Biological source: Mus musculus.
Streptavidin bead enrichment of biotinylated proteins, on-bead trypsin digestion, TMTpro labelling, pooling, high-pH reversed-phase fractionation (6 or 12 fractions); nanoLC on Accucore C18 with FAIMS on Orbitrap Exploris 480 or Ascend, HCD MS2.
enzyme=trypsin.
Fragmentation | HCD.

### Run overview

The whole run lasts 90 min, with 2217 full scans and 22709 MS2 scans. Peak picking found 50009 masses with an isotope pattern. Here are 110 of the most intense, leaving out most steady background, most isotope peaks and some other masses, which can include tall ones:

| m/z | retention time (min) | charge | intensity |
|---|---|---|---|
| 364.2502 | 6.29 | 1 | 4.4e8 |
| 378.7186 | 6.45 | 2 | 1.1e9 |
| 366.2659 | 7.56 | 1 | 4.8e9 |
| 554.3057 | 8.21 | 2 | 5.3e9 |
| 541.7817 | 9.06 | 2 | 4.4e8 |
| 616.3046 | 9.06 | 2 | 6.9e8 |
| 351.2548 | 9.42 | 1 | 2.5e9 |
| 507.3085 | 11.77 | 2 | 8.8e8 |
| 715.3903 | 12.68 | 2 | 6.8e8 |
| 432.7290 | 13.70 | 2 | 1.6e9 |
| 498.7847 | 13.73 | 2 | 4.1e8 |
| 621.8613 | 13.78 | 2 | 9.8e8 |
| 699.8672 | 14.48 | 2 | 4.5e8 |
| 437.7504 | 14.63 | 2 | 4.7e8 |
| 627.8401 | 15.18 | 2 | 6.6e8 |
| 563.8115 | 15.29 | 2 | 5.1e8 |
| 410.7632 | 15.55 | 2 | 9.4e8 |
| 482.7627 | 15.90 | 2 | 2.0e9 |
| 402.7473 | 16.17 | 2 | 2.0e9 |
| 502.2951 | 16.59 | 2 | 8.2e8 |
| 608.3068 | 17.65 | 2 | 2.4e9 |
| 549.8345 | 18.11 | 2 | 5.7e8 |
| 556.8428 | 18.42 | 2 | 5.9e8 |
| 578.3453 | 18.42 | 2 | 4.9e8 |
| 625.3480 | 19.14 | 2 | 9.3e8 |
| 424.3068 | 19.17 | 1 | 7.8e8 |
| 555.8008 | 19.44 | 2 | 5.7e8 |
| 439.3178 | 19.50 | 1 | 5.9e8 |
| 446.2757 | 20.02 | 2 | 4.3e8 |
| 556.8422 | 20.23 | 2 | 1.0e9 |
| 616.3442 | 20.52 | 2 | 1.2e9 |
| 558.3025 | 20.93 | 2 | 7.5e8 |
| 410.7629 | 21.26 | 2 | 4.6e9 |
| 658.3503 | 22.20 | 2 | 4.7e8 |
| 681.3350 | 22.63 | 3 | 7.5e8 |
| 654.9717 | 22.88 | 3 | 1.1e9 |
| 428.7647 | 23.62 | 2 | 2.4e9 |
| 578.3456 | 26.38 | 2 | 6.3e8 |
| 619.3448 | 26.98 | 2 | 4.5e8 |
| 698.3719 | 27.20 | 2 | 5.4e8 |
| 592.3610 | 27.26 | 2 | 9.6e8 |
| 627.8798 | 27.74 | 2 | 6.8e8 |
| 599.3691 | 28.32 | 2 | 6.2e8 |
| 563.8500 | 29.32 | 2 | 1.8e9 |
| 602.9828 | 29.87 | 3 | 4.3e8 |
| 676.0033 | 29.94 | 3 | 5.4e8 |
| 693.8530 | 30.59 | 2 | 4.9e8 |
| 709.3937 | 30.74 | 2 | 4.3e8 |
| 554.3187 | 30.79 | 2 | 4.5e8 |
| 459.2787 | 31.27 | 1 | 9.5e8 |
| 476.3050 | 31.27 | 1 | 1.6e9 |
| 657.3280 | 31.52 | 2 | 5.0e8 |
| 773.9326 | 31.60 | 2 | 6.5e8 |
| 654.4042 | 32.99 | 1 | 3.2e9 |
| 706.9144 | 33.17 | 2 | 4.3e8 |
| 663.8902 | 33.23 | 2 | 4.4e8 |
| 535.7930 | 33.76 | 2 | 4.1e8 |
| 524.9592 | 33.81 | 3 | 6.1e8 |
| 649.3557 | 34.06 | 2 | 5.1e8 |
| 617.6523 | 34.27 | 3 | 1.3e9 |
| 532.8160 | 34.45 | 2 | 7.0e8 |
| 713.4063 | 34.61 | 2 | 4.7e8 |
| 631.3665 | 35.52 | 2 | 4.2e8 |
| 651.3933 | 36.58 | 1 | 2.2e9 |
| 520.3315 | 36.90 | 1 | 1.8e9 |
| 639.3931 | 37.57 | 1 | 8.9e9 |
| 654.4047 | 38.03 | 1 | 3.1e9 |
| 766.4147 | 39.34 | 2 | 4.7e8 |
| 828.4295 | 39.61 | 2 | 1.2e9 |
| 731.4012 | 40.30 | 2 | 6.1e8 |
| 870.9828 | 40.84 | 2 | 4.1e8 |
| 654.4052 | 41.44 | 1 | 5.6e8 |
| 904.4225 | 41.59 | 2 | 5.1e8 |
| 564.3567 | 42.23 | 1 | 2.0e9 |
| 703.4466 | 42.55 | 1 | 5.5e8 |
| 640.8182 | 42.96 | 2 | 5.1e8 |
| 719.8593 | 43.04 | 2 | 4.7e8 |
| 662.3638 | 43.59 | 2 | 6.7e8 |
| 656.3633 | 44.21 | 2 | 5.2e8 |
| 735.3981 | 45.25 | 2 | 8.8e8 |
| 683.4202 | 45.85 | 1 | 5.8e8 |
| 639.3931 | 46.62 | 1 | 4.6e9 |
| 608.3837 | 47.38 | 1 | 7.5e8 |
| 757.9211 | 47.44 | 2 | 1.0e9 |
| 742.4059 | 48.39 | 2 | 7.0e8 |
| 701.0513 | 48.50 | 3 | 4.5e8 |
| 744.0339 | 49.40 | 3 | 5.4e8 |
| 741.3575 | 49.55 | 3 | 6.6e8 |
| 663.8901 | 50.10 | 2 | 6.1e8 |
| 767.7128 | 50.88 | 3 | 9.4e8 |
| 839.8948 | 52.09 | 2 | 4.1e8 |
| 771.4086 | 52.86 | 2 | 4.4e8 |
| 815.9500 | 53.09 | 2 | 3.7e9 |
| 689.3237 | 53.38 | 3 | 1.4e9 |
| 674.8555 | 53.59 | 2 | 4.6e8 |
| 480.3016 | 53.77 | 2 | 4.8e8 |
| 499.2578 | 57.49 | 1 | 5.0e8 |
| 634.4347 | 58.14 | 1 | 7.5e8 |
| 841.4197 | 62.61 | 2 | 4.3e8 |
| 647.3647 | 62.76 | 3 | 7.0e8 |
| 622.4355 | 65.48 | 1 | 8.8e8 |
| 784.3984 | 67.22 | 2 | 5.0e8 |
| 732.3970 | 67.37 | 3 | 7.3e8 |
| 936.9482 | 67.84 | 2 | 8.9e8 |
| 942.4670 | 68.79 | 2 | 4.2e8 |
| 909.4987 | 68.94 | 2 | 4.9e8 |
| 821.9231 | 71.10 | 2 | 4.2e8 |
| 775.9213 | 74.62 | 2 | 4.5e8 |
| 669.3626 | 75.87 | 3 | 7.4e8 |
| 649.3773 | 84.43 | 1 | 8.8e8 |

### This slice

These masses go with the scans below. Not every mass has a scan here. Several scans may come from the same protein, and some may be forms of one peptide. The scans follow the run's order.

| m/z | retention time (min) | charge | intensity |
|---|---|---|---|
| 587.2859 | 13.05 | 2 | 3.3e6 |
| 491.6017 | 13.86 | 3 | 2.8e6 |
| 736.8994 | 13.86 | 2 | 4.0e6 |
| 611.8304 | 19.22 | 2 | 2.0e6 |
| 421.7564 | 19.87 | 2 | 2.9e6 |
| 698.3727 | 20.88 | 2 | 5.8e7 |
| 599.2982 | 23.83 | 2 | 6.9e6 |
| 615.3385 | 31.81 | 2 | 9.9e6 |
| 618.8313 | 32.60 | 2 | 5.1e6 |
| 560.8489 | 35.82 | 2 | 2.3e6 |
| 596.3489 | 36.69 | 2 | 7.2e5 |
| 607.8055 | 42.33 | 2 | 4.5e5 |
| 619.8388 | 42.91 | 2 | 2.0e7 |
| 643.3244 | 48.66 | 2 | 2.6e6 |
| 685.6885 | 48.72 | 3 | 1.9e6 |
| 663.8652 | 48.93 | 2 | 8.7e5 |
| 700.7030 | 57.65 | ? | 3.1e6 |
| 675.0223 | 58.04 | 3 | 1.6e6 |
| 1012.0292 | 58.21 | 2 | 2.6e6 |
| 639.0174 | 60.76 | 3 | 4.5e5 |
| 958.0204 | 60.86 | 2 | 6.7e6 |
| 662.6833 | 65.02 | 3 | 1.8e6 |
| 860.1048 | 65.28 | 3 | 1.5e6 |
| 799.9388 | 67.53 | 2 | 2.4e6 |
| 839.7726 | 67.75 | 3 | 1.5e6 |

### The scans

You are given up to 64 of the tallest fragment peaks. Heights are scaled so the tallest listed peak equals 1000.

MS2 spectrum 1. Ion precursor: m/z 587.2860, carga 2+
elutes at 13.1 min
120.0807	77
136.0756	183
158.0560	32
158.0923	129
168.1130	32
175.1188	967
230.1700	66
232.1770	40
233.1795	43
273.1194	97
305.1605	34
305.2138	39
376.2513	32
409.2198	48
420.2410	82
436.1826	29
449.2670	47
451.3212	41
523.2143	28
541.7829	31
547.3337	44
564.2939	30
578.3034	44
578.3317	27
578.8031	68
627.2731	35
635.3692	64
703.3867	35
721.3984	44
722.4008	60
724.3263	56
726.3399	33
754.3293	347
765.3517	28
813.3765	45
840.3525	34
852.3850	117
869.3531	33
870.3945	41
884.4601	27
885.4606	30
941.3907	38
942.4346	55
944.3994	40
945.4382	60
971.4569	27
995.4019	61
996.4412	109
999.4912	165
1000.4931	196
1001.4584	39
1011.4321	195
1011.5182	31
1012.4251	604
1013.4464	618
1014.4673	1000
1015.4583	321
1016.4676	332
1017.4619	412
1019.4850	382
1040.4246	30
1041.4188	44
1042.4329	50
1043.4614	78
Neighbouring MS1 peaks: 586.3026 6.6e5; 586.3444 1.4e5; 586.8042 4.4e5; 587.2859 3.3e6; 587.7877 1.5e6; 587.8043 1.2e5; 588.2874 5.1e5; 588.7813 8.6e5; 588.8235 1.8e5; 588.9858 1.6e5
Candidate: (tmtpro)-DSGC(cam)QFR - 90%
Explained peaks: 175.1188 y1 +R | 754.3293 y6 | 420.2410 b1 +(tmtpro)-D | 564.2939 b3 +SG | 724.3263 b4 +C(cam) | 852.3850 b5 +Q | 158.0923 y1-NH3 | 305.1605 y2-NH3 | 120.0807 immonium F | 305.2138 whole tag

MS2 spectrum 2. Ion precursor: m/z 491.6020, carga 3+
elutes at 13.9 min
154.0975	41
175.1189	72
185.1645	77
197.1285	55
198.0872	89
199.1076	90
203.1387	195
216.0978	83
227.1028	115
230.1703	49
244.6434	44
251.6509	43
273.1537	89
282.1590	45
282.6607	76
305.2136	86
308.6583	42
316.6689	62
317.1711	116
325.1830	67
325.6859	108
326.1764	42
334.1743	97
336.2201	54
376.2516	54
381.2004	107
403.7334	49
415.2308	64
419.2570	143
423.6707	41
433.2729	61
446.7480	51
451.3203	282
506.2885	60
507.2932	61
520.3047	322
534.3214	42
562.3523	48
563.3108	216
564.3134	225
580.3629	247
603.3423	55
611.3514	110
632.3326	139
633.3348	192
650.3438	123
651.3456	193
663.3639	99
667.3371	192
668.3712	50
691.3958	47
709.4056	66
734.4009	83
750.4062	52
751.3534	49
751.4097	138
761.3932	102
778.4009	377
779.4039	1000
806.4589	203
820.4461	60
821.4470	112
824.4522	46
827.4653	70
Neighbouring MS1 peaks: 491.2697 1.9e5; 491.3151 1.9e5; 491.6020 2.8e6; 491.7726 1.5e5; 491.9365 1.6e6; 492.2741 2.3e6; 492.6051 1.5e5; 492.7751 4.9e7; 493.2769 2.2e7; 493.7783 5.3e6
Candidate: (tmtpro)-SQM(ox)PEEK(tmtpro) - 98%
Explained peaks: 451.3203 y1 +K(tmtpro) | 580.3629 y2 +E | 709.4056 y3 +E | 806.4589 y4 +P | 403.7334 y4^2 | 520.3047 b2 +(tmtpro)-SQ | 667.3371 b3 +M(ox) | 562.3523 y2-H2O | 691.3958 y3-H2O | 603.3423 b3-CH4SO | 305.2136 whole tag

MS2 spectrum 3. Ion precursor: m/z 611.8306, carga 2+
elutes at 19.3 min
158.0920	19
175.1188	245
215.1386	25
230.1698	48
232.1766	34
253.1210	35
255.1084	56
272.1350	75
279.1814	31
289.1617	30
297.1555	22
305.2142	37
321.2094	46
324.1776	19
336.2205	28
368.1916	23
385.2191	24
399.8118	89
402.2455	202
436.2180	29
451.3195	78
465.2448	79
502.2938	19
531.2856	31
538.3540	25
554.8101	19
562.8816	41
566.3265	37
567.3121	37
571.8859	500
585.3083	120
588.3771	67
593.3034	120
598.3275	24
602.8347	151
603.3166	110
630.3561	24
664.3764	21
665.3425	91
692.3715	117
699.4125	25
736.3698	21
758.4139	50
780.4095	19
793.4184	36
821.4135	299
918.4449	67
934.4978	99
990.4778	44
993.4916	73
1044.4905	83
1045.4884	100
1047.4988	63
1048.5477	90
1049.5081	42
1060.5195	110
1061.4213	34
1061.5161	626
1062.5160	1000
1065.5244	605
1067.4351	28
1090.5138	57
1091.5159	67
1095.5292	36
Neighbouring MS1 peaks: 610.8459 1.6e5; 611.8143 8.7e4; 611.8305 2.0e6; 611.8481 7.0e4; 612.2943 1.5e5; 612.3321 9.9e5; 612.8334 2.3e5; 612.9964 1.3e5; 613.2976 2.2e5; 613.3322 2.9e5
Candidate: (tmtpro)-C(cam)QVELNR - 99%
Explained peaks: 175.1188 y1 +R | 289.1617 y2 +N | 402.2455 y3 +L | 531.2856 y4 +E | 630.3561 y5 +V | 758.4139 y6 +Q | 465.2448 b1 +(tmtpro)-C(cam) | 593.3034 b2 +Q | 692.3715 b3 +V | 821.4135 b4 +E | 934.4978 b5 +L | 1048.5477 b6 +N | 158.0920 y1-NH3 | 272.1350 y2-NH3 | 385.2191 y3-NH3 | 664.3764 a3 | 793.4184 a4 | 603.3166 prec-NH3^2 | 305.2142 whole tag

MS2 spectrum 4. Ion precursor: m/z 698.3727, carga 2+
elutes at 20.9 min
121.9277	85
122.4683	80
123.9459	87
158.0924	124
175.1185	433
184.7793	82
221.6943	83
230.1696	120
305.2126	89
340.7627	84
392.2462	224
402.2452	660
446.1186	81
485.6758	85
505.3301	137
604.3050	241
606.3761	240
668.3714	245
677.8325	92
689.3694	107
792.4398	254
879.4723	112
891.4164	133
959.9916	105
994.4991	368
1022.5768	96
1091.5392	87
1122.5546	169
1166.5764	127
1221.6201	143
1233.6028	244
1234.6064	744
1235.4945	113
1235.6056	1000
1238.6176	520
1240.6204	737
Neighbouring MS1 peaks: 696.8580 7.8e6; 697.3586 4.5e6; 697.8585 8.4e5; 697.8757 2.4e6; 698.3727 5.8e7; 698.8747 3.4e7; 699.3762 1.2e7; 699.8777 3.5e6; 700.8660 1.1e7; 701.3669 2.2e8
Candidate: (tmtpro)-SLTGESDQVR - 99%
Explained peaks: 175.1185 y1 +R | 402.2452 y3 +QV | 604.3050 y5 +SD | 891.4164 y8 +TGE | 392.2462 b1 +(tmtpro)-S | 505.3301 b2 +L | 606.3761 b3 +T | 792.4398 b5 +GE | 879.4723 b6 +S | 994.4991 b7 +D | 1122.5546 b8 +Q | 1221.6201 b9 +V | 158.0924 y1-NH3 | 689.3694 prec-H2O^2 | 305.2126 whole tag

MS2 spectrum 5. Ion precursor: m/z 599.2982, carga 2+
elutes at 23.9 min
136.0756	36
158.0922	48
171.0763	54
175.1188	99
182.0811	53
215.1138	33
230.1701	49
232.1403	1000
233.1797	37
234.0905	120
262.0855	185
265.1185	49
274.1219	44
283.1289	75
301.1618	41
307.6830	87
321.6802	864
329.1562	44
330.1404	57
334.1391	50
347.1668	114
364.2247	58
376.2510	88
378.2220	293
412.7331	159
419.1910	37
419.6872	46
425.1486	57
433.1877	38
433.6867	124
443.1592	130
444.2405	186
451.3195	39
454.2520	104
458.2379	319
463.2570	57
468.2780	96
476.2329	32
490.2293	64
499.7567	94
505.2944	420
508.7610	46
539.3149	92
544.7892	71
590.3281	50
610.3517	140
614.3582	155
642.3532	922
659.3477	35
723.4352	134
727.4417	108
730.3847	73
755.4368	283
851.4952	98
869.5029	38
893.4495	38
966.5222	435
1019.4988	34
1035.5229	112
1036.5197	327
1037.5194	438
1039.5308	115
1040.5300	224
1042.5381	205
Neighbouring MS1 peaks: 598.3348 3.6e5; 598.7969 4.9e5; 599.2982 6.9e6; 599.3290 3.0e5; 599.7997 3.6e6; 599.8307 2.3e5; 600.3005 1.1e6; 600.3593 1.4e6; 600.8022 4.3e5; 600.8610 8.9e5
Candidate: (tmtpro)-AEHIC(cam)TY - 98%
Explained peaks: 182.0811 y1 +Y | 283.1289 y2 +T | 443.1592 y3 +C(cam) | 376.2510 b1 +(tmtpro)-A | 505.2944 b2 +E | 642.3532 b3 +H | 755.4368 b4 +I | 378.2220 b4^2 | 458.2379 b5^2 +C(cam) | 508.7610 b6^2 +T | 265.1185 y2-H2O | 425.1486 y3-H2O | 499.7567 b6-H2O^2 | 614.3582 a3 | 727.4417 a4 | 136.0756 immonium Y

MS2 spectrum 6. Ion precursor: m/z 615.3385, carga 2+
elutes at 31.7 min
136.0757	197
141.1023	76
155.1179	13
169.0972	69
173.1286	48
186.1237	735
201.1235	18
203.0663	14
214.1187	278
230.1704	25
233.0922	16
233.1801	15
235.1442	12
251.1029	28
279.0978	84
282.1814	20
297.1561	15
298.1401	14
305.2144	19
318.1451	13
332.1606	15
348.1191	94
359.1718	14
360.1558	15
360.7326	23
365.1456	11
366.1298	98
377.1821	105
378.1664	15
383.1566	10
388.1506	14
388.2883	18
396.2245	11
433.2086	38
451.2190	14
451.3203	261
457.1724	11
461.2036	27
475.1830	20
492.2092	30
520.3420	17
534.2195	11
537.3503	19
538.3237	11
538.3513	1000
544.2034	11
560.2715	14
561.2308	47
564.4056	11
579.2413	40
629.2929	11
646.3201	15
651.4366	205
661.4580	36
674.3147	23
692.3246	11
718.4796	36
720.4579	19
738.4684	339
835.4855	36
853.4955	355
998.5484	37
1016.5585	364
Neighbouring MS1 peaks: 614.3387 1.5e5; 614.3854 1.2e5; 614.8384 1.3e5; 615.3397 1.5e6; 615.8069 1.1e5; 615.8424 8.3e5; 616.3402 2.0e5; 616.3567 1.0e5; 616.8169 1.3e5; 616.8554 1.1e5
Candidate: NVYDSISK(tmtpro) - 99%
Explained peaks: 451.3203 y1 +K(tmtpro) | 538.3513 y2 +S | 651.4366 y3 +I | 738.4684 y4 +S | 853.4955 y5 +D | 1016.5585 y6 +Y | 214.1187 b2 +NV | 377.1821 b3 +Y | 492.2092 b4 +D | 579.2413 b5 +S | 692.3246 b6 +I | 520.3420 y2-H2O | 720.4579 y4-H2O | 360.7326 y4-H2O^2 | 835.4855 y5-H2O | 998.5484 y6-H2O | 359.1718 b3-H2O | 360.1558 b3-NH3 | 475.1830 b4-NH3 | 561.2308 b5-H2O | 674.3147 b6-H2O | 186.1237 a2 | 173.1286 internal SI-CO | 201.1235 internal SI | 203.0663 internal DS | 251.1029 internal YD-CO | 279.0978 internal YD | 348.1191 internal YDS-H2O | 366.1298 internal YDS | 378.1664 internal VYD | 136.0757 immonium Y | 305.2144 whole tag

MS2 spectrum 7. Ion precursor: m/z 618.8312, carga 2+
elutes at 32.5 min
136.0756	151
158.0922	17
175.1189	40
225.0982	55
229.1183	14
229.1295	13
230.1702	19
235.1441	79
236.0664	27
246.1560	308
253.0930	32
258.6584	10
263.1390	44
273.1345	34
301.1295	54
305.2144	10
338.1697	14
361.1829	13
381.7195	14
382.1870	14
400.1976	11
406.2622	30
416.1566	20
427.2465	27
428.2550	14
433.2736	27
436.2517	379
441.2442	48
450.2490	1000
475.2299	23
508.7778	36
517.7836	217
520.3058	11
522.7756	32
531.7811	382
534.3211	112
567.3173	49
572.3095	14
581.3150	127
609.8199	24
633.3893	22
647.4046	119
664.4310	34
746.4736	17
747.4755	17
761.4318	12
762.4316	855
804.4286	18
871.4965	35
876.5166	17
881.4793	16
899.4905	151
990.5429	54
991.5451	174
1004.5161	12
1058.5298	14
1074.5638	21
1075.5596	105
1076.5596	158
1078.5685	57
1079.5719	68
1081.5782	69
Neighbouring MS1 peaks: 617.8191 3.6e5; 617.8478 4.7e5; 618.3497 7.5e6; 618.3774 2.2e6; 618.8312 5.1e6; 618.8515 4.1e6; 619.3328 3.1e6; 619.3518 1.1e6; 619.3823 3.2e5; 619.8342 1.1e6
Candidate: (tmtpro)-TQIDHYVG - 99%
Explained peaks: 338.1697 y3 +YVG | 475.2299 y4 +H | 406.2622 b1 +(tmtpro)-T | 534.3211 b2 +Q | 647.4046 b3 +I | 762.4316 b4 +D | 899.4905 b5 +H | 450.2490 b5^2 | 531.7811 b6^2 +Y | 581.3150 b7^2 +V | 881.4793 b5-H2O | 441.2442 b5-H2O^2 | 522.7756 b6-H2O^2 | 572.3095 b7-H2O^2 | 871.4965 a5 | 609.8199 prec-H2O^2 | 225.0982 internal DH-CO | 229.1183 internal ID | 235.1441 internal YV-CO | 253.0930 internal DH | 263.1390 internal YV | 273.1345 internal HY-CO | 301.1295 internal HY | 400.1976 internal HYV | 416.1566 internal DHY | 136.0756 immonium Y | 305.2144 whole tag

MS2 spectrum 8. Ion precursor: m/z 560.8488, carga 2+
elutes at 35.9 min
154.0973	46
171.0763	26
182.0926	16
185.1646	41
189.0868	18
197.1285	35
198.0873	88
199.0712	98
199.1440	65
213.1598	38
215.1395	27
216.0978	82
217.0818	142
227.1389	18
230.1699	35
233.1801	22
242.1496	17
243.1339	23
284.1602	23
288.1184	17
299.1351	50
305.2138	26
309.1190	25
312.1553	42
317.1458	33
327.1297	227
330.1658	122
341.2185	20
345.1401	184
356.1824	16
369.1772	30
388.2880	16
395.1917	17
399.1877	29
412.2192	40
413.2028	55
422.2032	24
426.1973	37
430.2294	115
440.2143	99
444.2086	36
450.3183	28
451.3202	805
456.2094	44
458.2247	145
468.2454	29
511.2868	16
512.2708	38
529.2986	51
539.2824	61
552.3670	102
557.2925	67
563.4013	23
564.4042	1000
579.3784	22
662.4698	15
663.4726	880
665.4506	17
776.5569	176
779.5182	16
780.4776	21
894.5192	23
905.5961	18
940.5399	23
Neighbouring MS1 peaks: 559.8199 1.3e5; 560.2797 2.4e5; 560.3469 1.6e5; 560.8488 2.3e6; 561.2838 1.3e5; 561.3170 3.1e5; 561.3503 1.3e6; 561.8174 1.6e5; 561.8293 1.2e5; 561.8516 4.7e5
Candidate: GASEIVLK(tmtpro) - 99%
Explained peaks: 451.3202 y1 +K(tmtpro) | 564.4042 y2 +L | 663.4726 y3 +V | 776.5569 y4 +I | 905.5961 y5 +E | 216.0978 b3 +GAS | 345.1401 b4 +E | 458.2247 b5 +I | 557.2925 b6 +V | 198.0873 b3-H2O | 327.1297 b4-H2O | 440.2143 b5-H2O | 539.2824 b6-H2O | 317.1458 a4 | 430.2294 a5 | 529.2986 a6 | 185.1646 internal IV-CO | 189.0868 internal SE-CO | 199.0712 internal SE-H2O | 213.1598 internal IV | 215.1395 internal EI-CO | 217.0818 internal SE | 243.1339 internal EI | 288.1184 internal ASE | 312.1553 internal SEI-H2O | 330.1658 internal SEI | 305.2138 whole tag

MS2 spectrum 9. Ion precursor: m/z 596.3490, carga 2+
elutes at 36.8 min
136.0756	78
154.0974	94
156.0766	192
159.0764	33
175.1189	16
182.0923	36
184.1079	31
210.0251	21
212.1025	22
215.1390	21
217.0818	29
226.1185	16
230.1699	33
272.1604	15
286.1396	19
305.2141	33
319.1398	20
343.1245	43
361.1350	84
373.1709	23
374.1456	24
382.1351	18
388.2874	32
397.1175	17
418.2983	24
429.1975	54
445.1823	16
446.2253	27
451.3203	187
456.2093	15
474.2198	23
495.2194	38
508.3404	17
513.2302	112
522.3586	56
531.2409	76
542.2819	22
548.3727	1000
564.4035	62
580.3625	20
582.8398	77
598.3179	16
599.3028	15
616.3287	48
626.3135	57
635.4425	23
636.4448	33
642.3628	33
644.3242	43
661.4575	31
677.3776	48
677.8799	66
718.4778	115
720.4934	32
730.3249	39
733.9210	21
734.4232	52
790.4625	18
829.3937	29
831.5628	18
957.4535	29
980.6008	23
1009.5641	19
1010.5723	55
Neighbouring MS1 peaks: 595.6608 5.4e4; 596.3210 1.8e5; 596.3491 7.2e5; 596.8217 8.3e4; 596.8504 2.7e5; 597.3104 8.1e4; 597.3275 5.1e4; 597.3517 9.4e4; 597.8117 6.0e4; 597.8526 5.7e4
Candidate: TGSDLGIPK(tmtpro) - 99%
Explained peaks: 451.3203 y1 +K(tmtpro) | 548.3727 y2 +P | 661.4575 y3 +I | 718.4778 y4 +G | 831.5628 y5 +L | 159.0764 b2 +TG | 361.1350 b4 +SD | 474.2198 b5 +L | 531.2409 b6 +G | 644.3242 b7 +I | 343.1245 b4-H2O | 456.2093 b5-H2O | 513.2302 b6-H2O | 626.3135 b7-H2O | 446.2253 a5 | 616.3287 a7 | 286.1396 internal DLG | 373.1709 internal GSDL | 305.2141 whole tag

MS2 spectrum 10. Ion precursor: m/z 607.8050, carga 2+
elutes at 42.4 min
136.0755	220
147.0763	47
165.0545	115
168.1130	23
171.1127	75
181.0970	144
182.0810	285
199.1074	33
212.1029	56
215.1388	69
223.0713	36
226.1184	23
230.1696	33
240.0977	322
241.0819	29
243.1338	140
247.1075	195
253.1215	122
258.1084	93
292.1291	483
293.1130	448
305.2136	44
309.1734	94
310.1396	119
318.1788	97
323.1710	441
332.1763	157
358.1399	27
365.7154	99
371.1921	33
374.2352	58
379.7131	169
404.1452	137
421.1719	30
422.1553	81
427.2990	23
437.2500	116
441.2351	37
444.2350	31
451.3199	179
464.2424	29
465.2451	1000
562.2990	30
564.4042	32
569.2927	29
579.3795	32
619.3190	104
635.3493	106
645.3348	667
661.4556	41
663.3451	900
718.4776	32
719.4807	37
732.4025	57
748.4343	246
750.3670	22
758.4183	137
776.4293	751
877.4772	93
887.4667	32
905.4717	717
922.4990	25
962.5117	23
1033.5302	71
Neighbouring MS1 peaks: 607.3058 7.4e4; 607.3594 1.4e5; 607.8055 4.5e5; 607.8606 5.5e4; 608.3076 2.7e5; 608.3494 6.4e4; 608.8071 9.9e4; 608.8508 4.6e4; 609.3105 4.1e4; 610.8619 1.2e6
Candidate: (tmtpro)-C(cam)PTLEQY - 99%
Explained peaks: 182.0810 y1 +Y | 310.1396 y2 +Q | 750.3670 y6 | 465.2451 b1 +(tmtpro)-C(cam) | 562.2990 b2 +P | 663.3451 b3 +T | 776.4293 b4 +L | 905.4717 b5 +E | 1033.5302 b6 +Q | 292.1291 y2-H2O | 293.1130 y2-NH3 | 421.1719 y3-H2O | 422.1553 y3-NH3 | 645.3348 b3-H2O | 758.4183 b4-H2O | 887.4667 b5-H2O | 437.2500 a1 | 635.3493 a3 | 748.4343 a4 | 877.4772 a5 | 171.1127 internal PT-CO | 181.0970 internal PT-H2O | 199.1074 internal PT | 215.1388 internal TL | 240.0977 internal EQ-H2O | 243.1338 internal LE | 258.1084 internal EQ | 371.1921 internal LEQ | 441.2351 internal PTLE | 569.2927 internal PTLEQ | 136.0755 immonium Y | 305.2136 whole tag

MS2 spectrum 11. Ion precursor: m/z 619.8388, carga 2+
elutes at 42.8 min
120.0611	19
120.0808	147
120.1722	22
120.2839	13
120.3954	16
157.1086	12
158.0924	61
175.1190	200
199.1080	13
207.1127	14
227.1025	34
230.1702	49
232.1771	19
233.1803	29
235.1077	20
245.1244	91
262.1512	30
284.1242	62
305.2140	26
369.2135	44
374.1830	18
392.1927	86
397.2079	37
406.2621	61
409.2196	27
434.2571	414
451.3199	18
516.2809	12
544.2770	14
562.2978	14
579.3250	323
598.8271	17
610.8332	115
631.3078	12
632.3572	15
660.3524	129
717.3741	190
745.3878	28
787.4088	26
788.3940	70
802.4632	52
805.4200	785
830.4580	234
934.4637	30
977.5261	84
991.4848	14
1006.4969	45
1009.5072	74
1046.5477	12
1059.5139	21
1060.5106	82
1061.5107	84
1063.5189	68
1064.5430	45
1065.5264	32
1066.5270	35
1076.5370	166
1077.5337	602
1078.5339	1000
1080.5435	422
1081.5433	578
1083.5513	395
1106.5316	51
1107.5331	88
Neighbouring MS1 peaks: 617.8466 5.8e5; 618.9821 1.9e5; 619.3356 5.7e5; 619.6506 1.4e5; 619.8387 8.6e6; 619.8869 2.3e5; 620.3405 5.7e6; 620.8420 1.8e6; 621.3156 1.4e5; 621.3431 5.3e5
Candidate: (tmtpro)-EPEGIFSR - 99%
Explained peaks: 175.1190 y1 +R | 262.1512 y2 +S | 409.2196 y3 +F | 579.3250 y5 +GI | 805.4200 y7 +PE | 434.2571 b1 +(tmtpro)-E | 660.3524 b3 +PE | 717.3741 b4 +G | 830.4580 b5 +I | 977.5261 b6 +F | 157.1086 y1-H2O | 158.0924 y1-NH3 | 245.1244 y2-NH3 | 392.1927 y3-NH3 | 562.2978 y5-NH3 | 787.4088 y7-H2O | 788.3940 y7-NH3 | 1046.5477 b7-H2O | 406.2621 a1 | 632.3572 a3 | 802.4632 a5 | 610.8332 prec-H2O^2 | 199.1080 internal PE-CO | 207.1127 internal FS-CO | 227.1025 internal PE | 235.1077 internal FS | 284.1242 internal PEG | 397.2079 internal PEGI | 544.2770 internal PEGIF | 631.3078 internal PEGIFS | 120.0808 immonium F | 305.2140 whole tag

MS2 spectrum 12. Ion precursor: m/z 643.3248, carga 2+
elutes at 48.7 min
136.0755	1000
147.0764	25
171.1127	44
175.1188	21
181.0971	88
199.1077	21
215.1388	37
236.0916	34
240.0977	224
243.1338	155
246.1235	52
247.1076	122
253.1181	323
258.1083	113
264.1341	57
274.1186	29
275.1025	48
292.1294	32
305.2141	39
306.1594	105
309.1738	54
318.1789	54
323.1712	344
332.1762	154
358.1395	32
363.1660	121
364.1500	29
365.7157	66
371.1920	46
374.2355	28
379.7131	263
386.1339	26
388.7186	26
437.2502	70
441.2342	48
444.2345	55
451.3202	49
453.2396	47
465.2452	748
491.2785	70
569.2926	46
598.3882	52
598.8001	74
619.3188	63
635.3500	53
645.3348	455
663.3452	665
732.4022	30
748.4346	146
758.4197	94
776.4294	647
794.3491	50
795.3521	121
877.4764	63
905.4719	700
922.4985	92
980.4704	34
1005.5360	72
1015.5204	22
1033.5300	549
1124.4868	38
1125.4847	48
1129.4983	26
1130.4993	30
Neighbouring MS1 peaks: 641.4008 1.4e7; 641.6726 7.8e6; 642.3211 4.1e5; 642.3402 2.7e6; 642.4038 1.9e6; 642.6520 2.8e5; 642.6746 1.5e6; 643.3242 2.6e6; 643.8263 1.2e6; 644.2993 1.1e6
Relative to scan 10, this peptide measures about 71.04 Da heavier. The peaks in common include scan 10's b1, b3, b4, b5 and b6. Shifted by that mass: that scan's y1 to 253.1181 (y2 here).
Candidate: (tmtpro)-C(cam)PTLEQYA - 98%
Explained peaks: 253.1181 y2 +YA | 465.2452 b1 +(tmtpro)-C(cam) | 663.3452 b3 +PT | 776.4294 b4 +L | 905.4719 b5 +E | 1033.5300 b6 +Q | 363.1660 y3-H2O | 364.1500 y3-NH3 | 645.3348 b3-H2O | 758.4197 b4-H2O | 1015.5204 b6-H2O | 437.2502 a1 | 635.3500 a3 | 748.4346 a4 | 877.4764 a5 | 1005.5360 a6 | 171.1127 internal PT-CO | 181.0971 internal PT-H2O | 199.1077 internal PT | 215.1388 internal TL | 240.0977 internal EQ-H2O | 243.1338 internal LE | 258.1083 internal EQ | 264.1341 internal QY-CO | 292.1294 internal QY | 371.1920 internal LEQ | 441.2342 internal PTLE | 569.2926 internal PTLEQ | 136.0755 immonium Y | 305.2141 whole tag

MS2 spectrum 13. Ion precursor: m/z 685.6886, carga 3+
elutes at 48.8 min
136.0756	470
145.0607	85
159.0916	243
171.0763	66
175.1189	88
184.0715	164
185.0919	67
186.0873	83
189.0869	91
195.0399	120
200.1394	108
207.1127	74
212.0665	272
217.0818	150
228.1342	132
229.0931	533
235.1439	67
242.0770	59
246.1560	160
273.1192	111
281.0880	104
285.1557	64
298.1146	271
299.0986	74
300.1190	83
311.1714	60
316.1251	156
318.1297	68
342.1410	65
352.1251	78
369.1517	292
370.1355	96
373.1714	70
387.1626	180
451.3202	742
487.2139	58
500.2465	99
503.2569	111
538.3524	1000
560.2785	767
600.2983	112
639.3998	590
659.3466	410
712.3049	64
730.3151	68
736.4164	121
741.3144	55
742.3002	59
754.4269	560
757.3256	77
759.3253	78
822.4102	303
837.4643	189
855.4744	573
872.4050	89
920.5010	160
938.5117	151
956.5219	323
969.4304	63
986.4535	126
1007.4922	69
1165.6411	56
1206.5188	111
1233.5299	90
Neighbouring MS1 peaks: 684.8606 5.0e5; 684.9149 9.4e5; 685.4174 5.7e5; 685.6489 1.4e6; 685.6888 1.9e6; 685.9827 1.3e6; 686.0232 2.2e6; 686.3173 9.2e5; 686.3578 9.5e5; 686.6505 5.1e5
Candidate: NNSAIDSGINLTTDTSK(tmtpro) - 99%
Explained peaks: 451.3202 y1 +K(tmtpro) | 538.3524 y2 +S | 639.3998 y3 +T | 754.4269 y4 +D | 855.4744 y5 +T | 956.5219 y6 +T | 229.0931 b2 +NN | 316.1251 b3 +S | 387.1626 b4 +A | 500.2465 b5 +I | 759.3253 b8 +DSG | 872.4050 b9 +I | 986.4535 b10 +N | 736.4164 y4-H2O | 837.4643 y5-H2O | 938.5117 y6-H2O | 1165.6411 y8-H2O | 212.0665 b2-NH3 | 298.1146 b3-H2O | 299.0986 b3-NH3 | 369.1517 b4-H2O | 370.1355 b4-NH3 | 741.3144 b8-H2O | 742.3002 b8-NH3 | 969.4304 b10-NH3 | 145.0607 internal SG | 171.0763 internal TS-H2O | 189.0869 internal TS | 200.1394 internal IN-CO | 217.0818 internal TD | 228.1342 internal IN | 273.1192 internal NSA | 285.1557 internal GIN | 300.1190 internal TTD-H2O | 318.1297 internal TTD | 373.1714 internal IDSG

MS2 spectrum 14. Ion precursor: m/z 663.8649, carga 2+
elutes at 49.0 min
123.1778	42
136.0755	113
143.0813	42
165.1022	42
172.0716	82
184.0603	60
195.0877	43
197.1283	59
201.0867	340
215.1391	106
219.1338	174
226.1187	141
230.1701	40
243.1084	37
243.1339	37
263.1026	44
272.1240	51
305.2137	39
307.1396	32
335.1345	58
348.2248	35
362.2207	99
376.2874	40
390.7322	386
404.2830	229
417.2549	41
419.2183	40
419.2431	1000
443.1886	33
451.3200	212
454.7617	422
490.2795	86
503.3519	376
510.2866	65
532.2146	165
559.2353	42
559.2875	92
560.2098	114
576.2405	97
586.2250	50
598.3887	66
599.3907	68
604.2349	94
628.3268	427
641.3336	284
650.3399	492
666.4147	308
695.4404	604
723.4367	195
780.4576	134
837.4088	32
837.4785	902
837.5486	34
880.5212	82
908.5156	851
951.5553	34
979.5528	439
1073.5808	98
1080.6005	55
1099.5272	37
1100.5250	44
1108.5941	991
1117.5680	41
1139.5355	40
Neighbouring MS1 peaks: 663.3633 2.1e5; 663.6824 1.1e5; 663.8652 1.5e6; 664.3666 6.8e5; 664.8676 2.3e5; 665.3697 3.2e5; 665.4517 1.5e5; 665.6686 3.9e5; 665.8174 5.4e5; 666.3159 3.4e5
Candidate: (tmtpro)-VVYGGGAAEIS - 99%
Explained peaks: 219.1338 y2 +IS | 419.2183 y4 +AE | 404.2830 b1 +(tmtpro)-V | 503.3519 b2 +V | 666.4147 b3 +Y | 723.4367 b4 +G | 780.4576 b5 +G | 837.4785 b6 +G | 908.5156 b7 +A | 979.5528 b8 +A | 1108.5941 b9 +E | 376.2874 a1 | 695.4404 a4 | 880.5212 a7 | 951.5553 a8 | 1080.6005 a9 | 143.0813 internal AA | 172.0716 internal GGG | 201.0867 internal AE | 215.1391 internal EI-CO | 243.1084 internal GGGA | 243.1339 internal EI | 272.1240 internal AAE | 335.1345 internal YGGG | 136.0755 immonium Y | 305.2137 whole tag

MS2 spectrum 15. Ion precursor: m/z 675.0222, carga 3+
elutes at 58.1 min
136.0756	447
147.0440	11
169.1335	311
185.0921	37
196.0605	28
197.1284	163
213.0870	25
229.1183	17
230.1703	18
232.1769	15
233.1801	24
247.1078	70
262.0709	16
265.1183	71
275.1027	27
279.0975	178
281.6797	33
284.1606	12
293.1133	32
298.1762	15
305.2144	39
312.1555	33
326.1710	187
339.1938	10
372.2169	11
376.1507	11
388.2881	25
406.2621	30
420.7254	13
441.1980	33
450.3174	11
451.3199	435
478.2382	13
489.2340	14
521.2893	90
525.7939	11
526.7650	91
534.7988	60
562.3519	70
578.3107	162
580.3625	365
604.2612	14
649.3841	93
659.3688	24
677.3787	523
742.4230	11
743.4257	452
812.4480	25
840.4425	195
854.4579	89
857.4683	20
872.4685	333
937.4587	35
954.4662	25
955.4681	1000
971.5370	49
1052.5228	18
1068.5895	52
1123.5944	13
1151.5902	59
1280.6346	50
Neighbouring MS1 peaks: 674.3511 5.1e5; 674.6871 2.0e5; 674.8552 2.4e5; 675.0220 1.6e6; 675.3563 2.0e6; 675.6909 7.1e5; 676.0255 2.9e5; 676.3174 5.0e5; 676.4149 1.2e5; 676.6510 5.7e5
Candidate: (tmtpro)-TDGVYDPVEYEK(tmtpro) - 99%
Explained peaks: 451.3199 y1 +K(tmtpro) | 580.3625 y2 +E | 743.4257 y3 +Y | 372.2169 y3^2 | 872.4685 y4 +E | 971.5370 y5 +V | 1068.5895 y6 +P | 534.7988 y6^2 | 406.2621 b1 +(tmtpro)-T | 521.2893 b2 +D | 578.3107 b3 +G | 677.3787 b4 +V | 840.4425 b5 +Y | 955.4681 b6 +D | 1052.5228 b7 +P | 1151.5902 b8 +V | 1280.6346 b9 +E | 562.3519 y2-H2O | 281.6797 y2-H2O^2 | 854.4579 y4-H2O | 525.7939 y6-H2O^2 | 659.3688 b4-H2O | 937.4587 b6-H2O | 649.3841 a4 | 812.4480 a5 | 1123.5944 a8 | 169.1335 internal PV-CO | 185.0921 internal DP-CO | 197.1284 internal PV | 213.0870 internal DP | 229.1183 internal VE | 265.1183 internal EY-CO | 275.1027 internal EY-H2O | 279.0975 internal YD | 293.1133 internal EY | 312.1555 internal DPV | 326.1710 internal PVE | 376.1507 internal YDP | 441.1980 internal DPVE | 489.2340 internal PVEY | 136.0756 immonium Y | 305.2144 whole tag

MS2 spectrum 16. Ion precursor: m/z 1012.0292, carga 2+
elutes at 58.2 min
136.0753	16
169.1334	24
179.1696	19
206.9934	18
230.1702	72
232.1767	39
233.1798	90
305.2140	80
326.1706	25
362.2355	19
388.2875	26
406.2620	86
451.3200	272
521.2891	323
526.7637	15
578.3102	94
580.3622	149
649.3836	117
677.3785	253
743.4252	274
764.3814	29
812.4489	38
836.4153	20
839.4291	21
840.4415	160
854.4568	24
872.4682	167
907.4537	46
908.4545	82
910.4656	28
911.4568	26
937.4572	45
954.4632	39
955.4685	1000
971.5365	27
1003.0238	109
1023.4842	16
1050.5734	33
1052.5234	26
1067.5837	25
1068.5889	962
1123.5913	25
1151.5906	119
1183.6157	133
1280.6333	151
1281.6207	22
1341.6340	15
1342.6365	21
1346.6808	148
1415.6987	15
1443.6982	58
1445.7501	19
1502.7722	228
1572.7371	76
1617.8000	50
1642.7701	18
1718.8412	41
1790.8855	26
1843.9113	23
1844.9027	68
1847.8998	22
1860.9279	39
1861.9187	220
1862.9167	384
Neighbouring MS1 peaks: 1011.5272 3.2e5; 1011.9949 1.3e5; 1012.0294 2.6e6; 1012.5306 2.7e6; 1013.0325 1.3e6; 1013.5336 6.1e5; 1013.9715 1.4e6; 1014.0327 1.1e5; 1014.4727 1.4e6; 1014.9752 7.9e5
Same neutral mass as scan 15, in a different charge state and at about the same time. Shared peaks include that scan's b8, b9, y1, y2, y3, y4, y5 and y6.
Candidate: (tmtpro)-TDGVYDPVEYEK(tmtpro) - 99%
Explained peaks: 451.3200 y1 +K(tmtpro) | 580.3622 y2 +E | 743.4252 y3 +Y | 872.4682 y4 +E | 971.5365 y5 +V | 1068.5889 y6 +P | 1183.6157 y7 +D | 1346.6808 y8 +Y | 1445.7501 y9 +V | 1502.7722 y10 +G | 1617.8000 y11 +D | 406.2620 b1 +(tmtpro)-T | 521.2891 b2 +D | 578.3102 b3 +G | 677.3785 b4 +V | 840.4415 b5 +Y | 955.4685 b6 +D | 1052.5234 b7 +P | 1151.5906 b8 +V | 1280.6333 b9 +E | 1443.6982 b10 +Y | 1572.7371 b11 +E | 854.4568 y4-H2O | 1050.5734 y6-H2O | 937.4572 b6-H2O | 649.3836 a4 | 812.4489 a5 | 1123.5913 a8 | 1415.6987 a10 | 1003.0238 prec-H2O^2 | 326.1706 internal PVE | 136.0753 immonium Y | 305.2140 whole tag

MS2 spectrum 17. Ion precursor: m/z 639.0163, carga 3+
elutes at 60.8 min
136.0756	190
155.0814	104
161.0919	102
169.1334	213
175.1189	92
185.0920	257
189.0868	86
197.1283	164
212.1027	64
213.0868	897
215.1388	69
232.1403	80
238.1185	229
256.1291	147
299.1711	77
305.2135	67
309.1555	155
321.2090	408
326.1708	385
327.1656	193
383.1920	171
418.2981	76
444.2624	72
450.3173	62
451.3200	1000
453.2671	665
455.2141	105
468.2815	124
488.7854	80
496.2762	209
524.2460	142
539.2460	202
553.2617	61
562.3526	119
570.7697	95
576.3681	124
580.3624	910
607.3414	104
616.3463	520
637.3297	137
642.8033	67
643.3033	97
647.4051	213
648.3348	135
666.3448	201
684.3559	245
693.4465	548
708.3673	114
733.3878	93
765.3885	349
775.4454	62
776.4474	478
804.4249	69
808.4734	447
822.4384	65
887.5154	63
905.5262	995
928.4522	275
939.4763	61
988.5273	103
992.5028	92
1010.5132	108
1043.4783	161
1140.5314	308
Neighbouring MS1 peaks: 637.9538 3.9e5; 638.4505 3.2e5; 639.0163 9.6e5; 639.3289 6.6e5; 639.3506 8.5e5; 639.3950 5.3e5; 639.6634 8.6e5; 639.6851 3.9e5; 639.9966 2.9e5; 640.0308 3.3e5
Candidate: TSPVEGLPGTAPDLEK(tmtpro) - 99%
Explained peaks: 451.3200 y1 +K(tmtpro) | 580.3624 y2 +E | 693.4465 y3 +L | 808.4734 y4 +D | 905.5262 y5 +P | 453.2671 y5^2 | 488.7854 y6^2 +A | 616.3463 y9^2 +PGT | 189.0868 b2 +TS | 684.3559 b7 | 939.4763 b10 +PGT | 1010.5132 b11 +A | 562.3526 y2-H2O | 887.5154 y5-H2O | 444.2624 y5-H2O^2 | 607.3414 y9-H2O^2 | 553.2617 b6-H2O | 666.3448 b7-H2O | 992.5028 b11-H2O | 161.0919 a2 | 155.0814 internal PG | 169.1334 internal PV-CO | 185.0920 internal SP | 197.1283 internal PV | 213.0868 internal PD | 238.1185 internal PGT-H2O | 256.1291 internal PGT | 326.1708 internal PVE | 327.1656 internal PGTA | 383.1920 internal PVEG | 455.2141 internal PDLE | 496.2762 internal PVEGL | 539.2460 internal PGTAPD | 305.2135 whole tag

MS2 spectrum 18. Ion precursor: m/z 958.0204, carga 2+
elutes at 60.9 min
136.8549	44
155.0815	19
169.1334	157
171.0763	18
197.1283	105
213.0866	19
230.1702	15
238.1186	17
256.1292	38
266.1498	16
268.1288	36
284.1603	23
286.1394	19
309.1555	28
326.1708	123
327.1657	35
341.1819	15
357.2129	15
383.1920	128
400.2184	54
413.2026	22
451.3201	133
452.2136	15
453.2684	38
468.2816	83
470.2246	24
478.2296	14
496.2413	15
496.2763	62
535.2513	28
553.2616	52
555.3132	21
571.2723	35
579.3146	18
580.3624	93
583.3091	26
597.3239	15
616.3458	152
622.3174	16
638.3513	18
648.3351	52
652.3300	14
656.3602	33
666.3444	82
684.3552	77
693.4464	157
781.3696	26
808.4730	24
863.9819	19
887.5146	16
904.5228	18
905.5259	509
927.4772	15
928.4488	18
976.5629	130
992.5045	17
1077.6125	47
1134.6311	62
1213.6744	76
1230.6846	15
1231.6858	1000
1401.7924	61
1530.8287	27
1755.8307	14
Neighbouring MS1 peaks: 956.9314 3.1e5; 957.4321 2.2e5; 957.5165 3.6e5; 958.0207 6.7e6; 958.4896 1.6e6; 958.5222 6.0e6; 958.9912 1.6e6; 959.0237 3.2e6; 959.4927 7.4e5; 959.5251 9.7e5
The same neutral mass as scan 17, in a different charge state and at about the same time. The peaks in common include scan 17's b7, y1, y2, y3, y4, y5 and y9^2.
Candidate: TSPVEGLPGTAPDLEK(tmtpro) - 99%
Explained peaks: 451.3201 y1 +K(tmtpro) | 580.3624 y2 +E | 693.4464 y3 +L | 808.4730 y4 +D | 905.5259 y5 +P | 976.5629 y6 +A | 1077.6125 y7 +T | 1134.6311 y8 +G | 1231.6858 y9 +P | 616.3458 y9^2 | 1401.7924 y11 +GL | 1530.8287 y12 +E | 863.9819 y14^2 +PV | 286.1394 b3 +TSP | 571.2723 b6 +VEG | 684.3552 b7 +L | 887.5146 y5-H2O | 1213.6744 y9-H2O | 171.0763 b2-H2O | 268.1288 b3-H2O | 496.2413 b5-H2O | 553.2616 b6-H2O | 666.3444 b7-H2O | 992.5045 b11-H2O | 656.3602 a7 | 155.0815 internal PG | 169.1334 internal PV-CO | 197.1283 internal PV | 213.0866 internal PD | 238.1186 internal PGT-H2O | 256.1292 internal PGT | 266.1498 internal SPV-H2O | 284.1603 internal SPV | 326.1708 internal PVE | 327.1657 internal PGTA | 383.1920 internal PVEG | 413.2026 internal SPVE | 496.2763 internal PVEGL

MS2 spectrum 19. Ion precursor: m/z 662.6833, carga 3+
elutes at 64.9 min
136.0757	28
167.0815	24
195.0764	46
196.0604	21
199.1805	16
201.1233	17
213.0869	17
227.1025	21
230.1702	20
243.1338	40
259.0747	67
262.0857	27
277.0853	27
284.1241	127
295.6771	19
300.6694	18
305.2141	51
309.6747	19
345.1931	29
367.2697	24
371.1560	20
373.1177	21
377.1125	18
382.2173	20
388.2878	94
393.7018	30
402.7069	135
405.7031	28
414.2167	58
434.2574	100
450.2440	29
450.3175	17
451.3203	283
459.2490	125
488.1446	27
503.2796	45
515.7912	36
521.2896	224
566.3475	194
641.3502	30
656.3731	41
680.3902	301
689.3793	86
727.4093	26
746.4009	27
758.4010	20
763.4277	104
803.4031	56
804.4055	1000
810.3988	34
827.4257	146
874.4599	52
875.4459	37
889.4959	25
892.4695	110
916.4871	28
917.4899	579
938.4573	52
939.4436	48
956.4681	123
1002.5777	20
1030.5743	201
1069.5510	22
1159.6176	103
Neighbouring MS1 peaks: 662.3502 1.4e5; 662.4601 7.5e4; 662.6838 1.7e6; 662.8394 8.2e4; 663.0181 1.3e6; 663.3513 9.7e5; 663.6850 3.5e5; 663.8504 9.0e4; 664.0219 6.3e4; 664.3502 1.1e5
Candidate: (tmtpro)-ESPADLLEM(ox)NDK(tmtpro) - 99%
Explained peaks: 451.3203 y1 +K(tmtpro) | 566.3475 y2 +D | 680.3902 y3 +N | 827.4257 y4 +M(ox) | 414.2167 y4^2 | 956.4681 y5 +E | 1069.5510 y6 +L | 434.2574 b1 +(tmtpro)-E | 521.2896 b2 +S | 689.3793 b4 +PA | 804.4055 b5 +D | 917.4899 b6 +L | 1030.5743 b7 +L | 1159.6176 b8 +E | 763.4277 y4-CH4SO | 810.3988 y4-NH3 | 382.2173 y4-CH4SO^2 | 405.7031 y4-NH3^2 | 892.4695 y5-CH4SO | 938.4573 y5-H2O | 939.4436 y5-NH3 | 503.2796 b2-H2O | 889.4959 a6 | 1002.5777 a7 | 641.3502 prec-CH4SO^3 | 243.1338 internal LE | 259.0747 internal EM(ox)-H2O | 262.0857 internal M(ox)N | 277.0853 internal EM(ox) | 284.1241 internal PAD | 371.1560 internal SPAD | 377.1125 internal M(ox)ND | 305.2141 whole tag

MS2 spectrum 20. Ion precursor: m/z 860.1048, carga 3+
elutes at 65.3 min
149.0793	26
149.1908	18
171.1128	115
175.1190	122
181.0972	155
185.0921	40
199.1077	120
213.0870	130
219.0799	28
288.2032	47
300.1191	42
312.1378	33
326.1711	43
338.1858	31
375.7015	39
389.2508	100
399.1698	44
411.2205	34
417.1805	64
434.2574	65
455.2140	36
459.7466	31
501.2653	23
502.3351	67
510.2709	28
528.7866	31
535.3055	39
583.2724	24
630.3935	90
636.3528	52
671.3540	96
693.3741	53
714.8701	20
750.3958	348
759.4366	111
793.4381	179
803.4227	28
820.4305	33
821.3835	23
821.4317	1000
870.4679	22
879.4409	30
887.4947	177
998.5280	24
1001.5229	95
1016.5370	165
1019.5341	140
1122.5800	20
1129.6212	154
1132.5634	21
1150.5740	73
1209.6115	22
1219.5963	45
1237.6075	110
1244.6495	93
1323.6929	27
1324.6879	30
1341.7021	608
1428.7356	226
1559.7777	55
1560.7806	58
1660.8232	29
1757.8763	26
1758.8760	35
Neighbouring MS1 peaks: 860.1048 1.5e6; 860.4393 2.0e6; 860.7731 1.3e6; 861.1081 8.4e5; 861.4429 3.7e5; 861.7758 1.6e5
Candidate: (tmtpro)-ETTGGAPTMSPDLEQEQLTIR - 99%
Explained peaks: 175.1190 y1 +R | 288.2032 y2 +I | 389.2508 y3 +T | 502.3351 y4 +L | 630.3935 y5 +Q | 759.4366 y6 +E | 887.4947 y7 +Q | 1016.5370 y8 +E | 1129.6212 y9 +L | 1244.6495 y10 +D | 1341.7021 y11 +P | 671.3540 y11^2 | 1428.7356 y12 +S | 714.8701 y12^2 | 1559.7777 y13 +M | 1660.8232 y14 +T | 1757.8763 y15 +P | 879.4409 y15^2 | 434.2574 b1 +(tmtpro)-E | 535.3055 b2 +T | 636.3528 b3 +T | 693.3741 b4 +G | 750.3958 b5 +G | 821.4317 b6 +A | 1019.5341 b8 +PT | 1150.5740 b9 +M | 1237.6075 b10 +S | 870.4679 y7-NH3 | 998.5280 y8-H2O | 1323.6929 y11-H2O | 803.4227 b6-H2O | 1001.5229 b8-H2O | 1132.5634 b9-H2O | 1219.5963 b10-H2O | 793.4381 a6 | 1122.5800 a9 | 1209.6115 a10 | 171.1128 internal PT-CO | 181.0972 internal PT-H2O | 185.0921 internal SP | 199.1077 internal PT | 213.0870 internal PD | 219.0799 internal MS | 300.1191 internal SPD | 326.1711 internal PDL | 417.1805 internal PTMS | 455.2140 internal PDLE | 583.2724 internal PDLEQ | 1324.6879 y11-H2O+i | 1560.7806 y13+i | 1758.8760 y15+i

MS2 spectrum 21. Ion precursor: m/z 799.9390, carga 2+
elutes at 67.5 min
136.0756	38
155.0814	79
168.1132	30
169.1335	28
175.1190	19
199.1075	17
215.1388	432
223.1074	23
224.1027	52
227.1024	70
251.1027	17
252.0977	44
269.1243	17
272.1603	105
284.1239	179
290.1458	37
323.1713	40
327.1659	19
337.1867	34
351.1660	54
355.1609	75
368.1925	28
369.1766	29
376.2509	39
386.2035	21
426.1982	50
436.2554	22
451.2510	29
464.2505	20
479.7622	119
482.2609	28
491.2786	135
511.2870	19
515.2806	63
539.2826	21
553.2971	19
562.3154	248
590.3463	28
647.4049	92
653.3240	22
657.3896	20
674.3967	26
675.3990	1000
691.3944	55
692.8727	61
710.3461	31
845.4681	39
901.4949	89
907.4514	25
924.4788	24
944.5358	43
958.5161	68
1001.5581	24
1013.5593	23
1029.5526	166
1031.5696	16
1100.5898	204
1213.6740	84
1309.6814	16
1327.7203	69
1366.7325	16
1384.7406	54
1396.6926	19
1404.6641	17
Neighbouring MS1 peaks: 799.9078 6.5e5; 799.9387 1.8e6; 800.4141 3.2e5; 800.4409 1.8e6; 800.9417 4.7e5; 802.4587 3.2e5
Candidate: (tmtpro)-ADALPEGAALNGPV - 99%
Explained peaks: 215.1388 y2 +PV | 272.1603 y3 +G | 386.2035 y4 +N | 924.4788 y10 | 376.2509 b1 +(tmtpro)-A | 491.2786 b2 +D | 562.3154 b3 +A | 675.3990 b4 +L | 901.4949 b6 +PE | 958.5161 b7 +G | 1029.5526 b8 +A | 1100.5898 b9 +A | 1213.6740 b10 +L | 1327.7203 b11 +N | 1384.7406 b12 +G | 368.1925 y4-H2O | 369.1766 y4-NH3 | 482.2609 y5-NH3 | 553.2971 y6-NH3 | 907.4514 y10-NH3 | 657.3896 b4-H2O | 1366.7325 b12-H2O | 647.4049 a4 | 1001.5581 a8 | 155.0814 internal GP | 199.1075 internal PE-CO | 227.1024 internal PE | 269.1243 internal NGP | 284.1239 internal PEG | 355.1609 internal PEGA | 426.1982 internal PEGAA | 539.2826 internal PEGAAL

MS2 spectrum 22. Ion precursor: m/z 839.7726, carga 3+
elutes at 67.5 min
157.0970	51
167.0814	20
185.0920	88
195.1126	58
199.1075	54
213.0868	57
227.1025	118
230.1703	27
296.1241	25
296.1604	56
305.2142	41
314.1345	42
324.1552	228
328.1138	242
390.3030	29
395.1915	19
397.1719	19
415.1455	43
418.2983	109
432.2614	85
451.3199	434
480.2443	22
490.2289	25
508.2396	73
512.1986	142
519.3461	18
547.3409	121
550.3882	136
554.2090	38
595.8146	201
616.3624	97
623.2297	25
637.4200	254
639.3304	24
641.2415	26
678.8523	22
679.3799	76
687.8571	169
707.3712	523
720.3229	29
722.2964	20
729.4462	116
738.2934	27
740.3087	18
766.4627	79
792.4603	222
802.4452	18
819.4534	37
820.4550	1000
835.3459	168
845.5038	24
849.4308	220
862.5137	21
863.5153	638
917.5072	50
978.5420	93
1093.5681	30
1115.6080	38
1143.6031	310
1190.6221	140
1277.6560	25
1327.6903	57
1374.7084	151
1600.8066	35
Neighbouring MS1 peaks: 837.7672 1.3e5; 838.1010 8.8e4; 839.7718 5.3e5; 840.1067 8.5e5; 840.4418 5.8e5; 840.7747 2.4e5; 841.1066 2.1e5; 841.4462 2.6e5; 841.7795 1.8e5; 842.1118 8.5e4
Candidate: (tmtpro)-LEC(cam)LPPEPSPDDPESVK(tmtpro) - 99%
Explained peaks: 451.3199 y1 +K(tmtpro) | 550.3882 y2 +V | 637.4200 y3 +S | 766.4627 y4 +E | 863.5153 y5 +P | 432.2614 y5^2 | 978.5420 y6 +D | 1093.5681 y7 +D | 1190.6221 y8 +P | 595.8146 y8^2 | 1277.6560 y9 +S | 639.3304 y9^2 | 1374.7084 y10 +P | 687.8571 y10^2 | 1600.8066 y12 +PE | 849.4308 y13^2 +P | 418.2983 b1 +(tmtpro)-L | 547.3409 b2 +E | 707.3712 b3 +C(cam) | 820.4550 b4 +L | 917.5072 b5 +P | 1143.6031 b7 +PE | 1327.6903 b9 +PS | 845.5038 y5-H2O | 678.8523 y10-H2O^2 | 802.4452 b4-H2O | 390.3030 a1 | 519.3461 a2 | 679.3799 a3 | 792.4603 a4 | 1115.6080 a7 | 157.0970 internal PS-CO | 167.0814 internal PS-H2O | 185.0920 internal PS | 195.1126 internal PP | 199.1075 internal PE-CO | 213.0868 internal PD | 227.1025 internal PE | 296.1241 internal EPS-H2O | 314.1345 internal EPS | 324.1552 internal PPE | 328.1138 internal PDD | 397.1719 internal PSPD | 415.1455 internal SPDD | 508.2396 internal PPEPS | 512.1986 internal PSPDD | 554.2090 internal PDDPE | 641.2415 internal PDDPES | 305.2142 whole tag

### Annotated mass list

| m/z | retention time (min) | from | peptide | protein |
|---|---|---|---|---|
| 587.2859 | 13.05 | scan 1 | (tmtpro)-DSGC(cam)QFR | Camsap2 |
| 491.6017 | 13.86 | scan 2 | (tmtpro)-SQM(ox)PEEK(tmtpro) | Atp2b2 |
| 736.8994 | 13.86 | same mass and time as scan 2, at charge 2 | (tmtpro)-SQM(ox)PEEK(tmtpro) | Atp2b2 |
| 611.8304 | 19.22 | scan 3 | (tmtpro)-C(cam)QVELNR | Mrpl20 |
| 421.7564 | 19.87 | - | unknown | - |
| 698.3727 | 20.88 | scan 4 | (tmtpro)-SLTGESDQVR | Atp2b2 |
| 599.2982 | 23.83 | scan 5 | (tmtpro)-AEHIC(cam)TY | Rtn3 |
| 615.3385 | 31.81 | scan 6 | NVYDSISK(tmtpro) | Atp2b2 (or a close relative) |
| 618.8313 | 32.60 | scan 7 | (tmtpro)-TQIDHYVG | Rtn3 |
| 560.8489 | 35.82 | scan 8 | GASEIVLK(tmtpro) | Atp2b2 |
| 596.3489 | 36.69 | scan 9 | TGSDLGIPK(tmtpro) | Rtn3 |
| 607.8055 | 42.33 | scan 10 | (tmtpro)-C(cam)PTLEQY | Cct5 |
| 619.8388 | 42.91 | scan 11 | (tmtpro)-EPEGIFSR | Mrpl20 |
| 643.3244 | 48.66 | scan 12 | (tmtpro)-C(cam)PTLEQYA | Cct5 |
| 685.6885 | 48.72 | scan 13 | NNSAIDSGINLTTDTSK(tmtpro) | Atp2b2 |
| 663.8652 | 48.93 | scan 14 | (tmtpro)-VVYGGGAAEIS | Cct5 |
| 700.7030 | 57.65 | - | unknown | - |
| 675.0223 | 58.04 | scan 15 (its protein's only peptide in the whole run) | (tmtpro)-TDGVYDPVEYEK(tmtpro) | Aass (rests on one peptide) |
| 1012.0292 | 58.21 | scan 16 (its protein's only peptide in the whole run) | (tmtpro)-TDGVYDPVEYEK(tmtpro) | Aass (rests on one peptide) |
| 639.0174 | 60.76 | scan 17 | TSPVEGLPGTAPDLEK(tmtpro) | Atp2b2 |
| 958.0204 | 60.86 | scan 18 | TSPVEGLPGTAPDLEK(tmtpro) | Atp2b2 |
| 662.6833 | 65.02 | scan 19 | (tmtpro)-ESPADLLEM(ox)NDK(tmtpro) | Rtn3 |
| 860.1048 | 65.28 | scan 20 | (tmtpro)-ETTGGAPTMSPDLEQEQLTIR | Rtn3 |
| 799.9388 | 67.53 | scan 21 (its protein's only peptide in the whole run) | (tmtpro)-ADALPEGAALNGPV | Ppp6r2 (rests on one peptide) |
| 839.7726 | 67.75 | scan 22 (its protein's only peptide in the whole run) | (tmtpro)-LEC(cam)LPPEPSPDDPESVK(tmtpro) | Faf2 (rests on one peptide) |

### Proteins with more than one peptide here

- Scans 2, 4, 6, 8, 13, 17 and 18: 6 peptides of Plasma membrane calcium-transporting ATPase 2 (Atp2b2, Q9R0K7). These scans cover residues 62-77, 240-249, 544-550, 581-588, 825-832 and 1164-1180 of its 1198 residues. 1 of the peptides could also come from a close relative.
- Scans 3 and 11: 2 peptides of Large ribosomal subunit protein bL20m (Mrpl20, Q9CQL4). These scans cover residues 93-99 and 137-144 of its 149 residues.
- Scans 5, 7, 9, 19 and 20: 5 peptides of Reticulon-3 (Rtn3, Q9ES97). These scans cover residues 208-214, 269-280, 664-684, 732-740 and 931-938 of its 964 residues.
- Scans 10, 12 and 14: 3 peptides of T-complex protein 1 subunit epsilon (Cct5, P80316). These scans cover residues 418-428 and 440-447 of its 541 residues.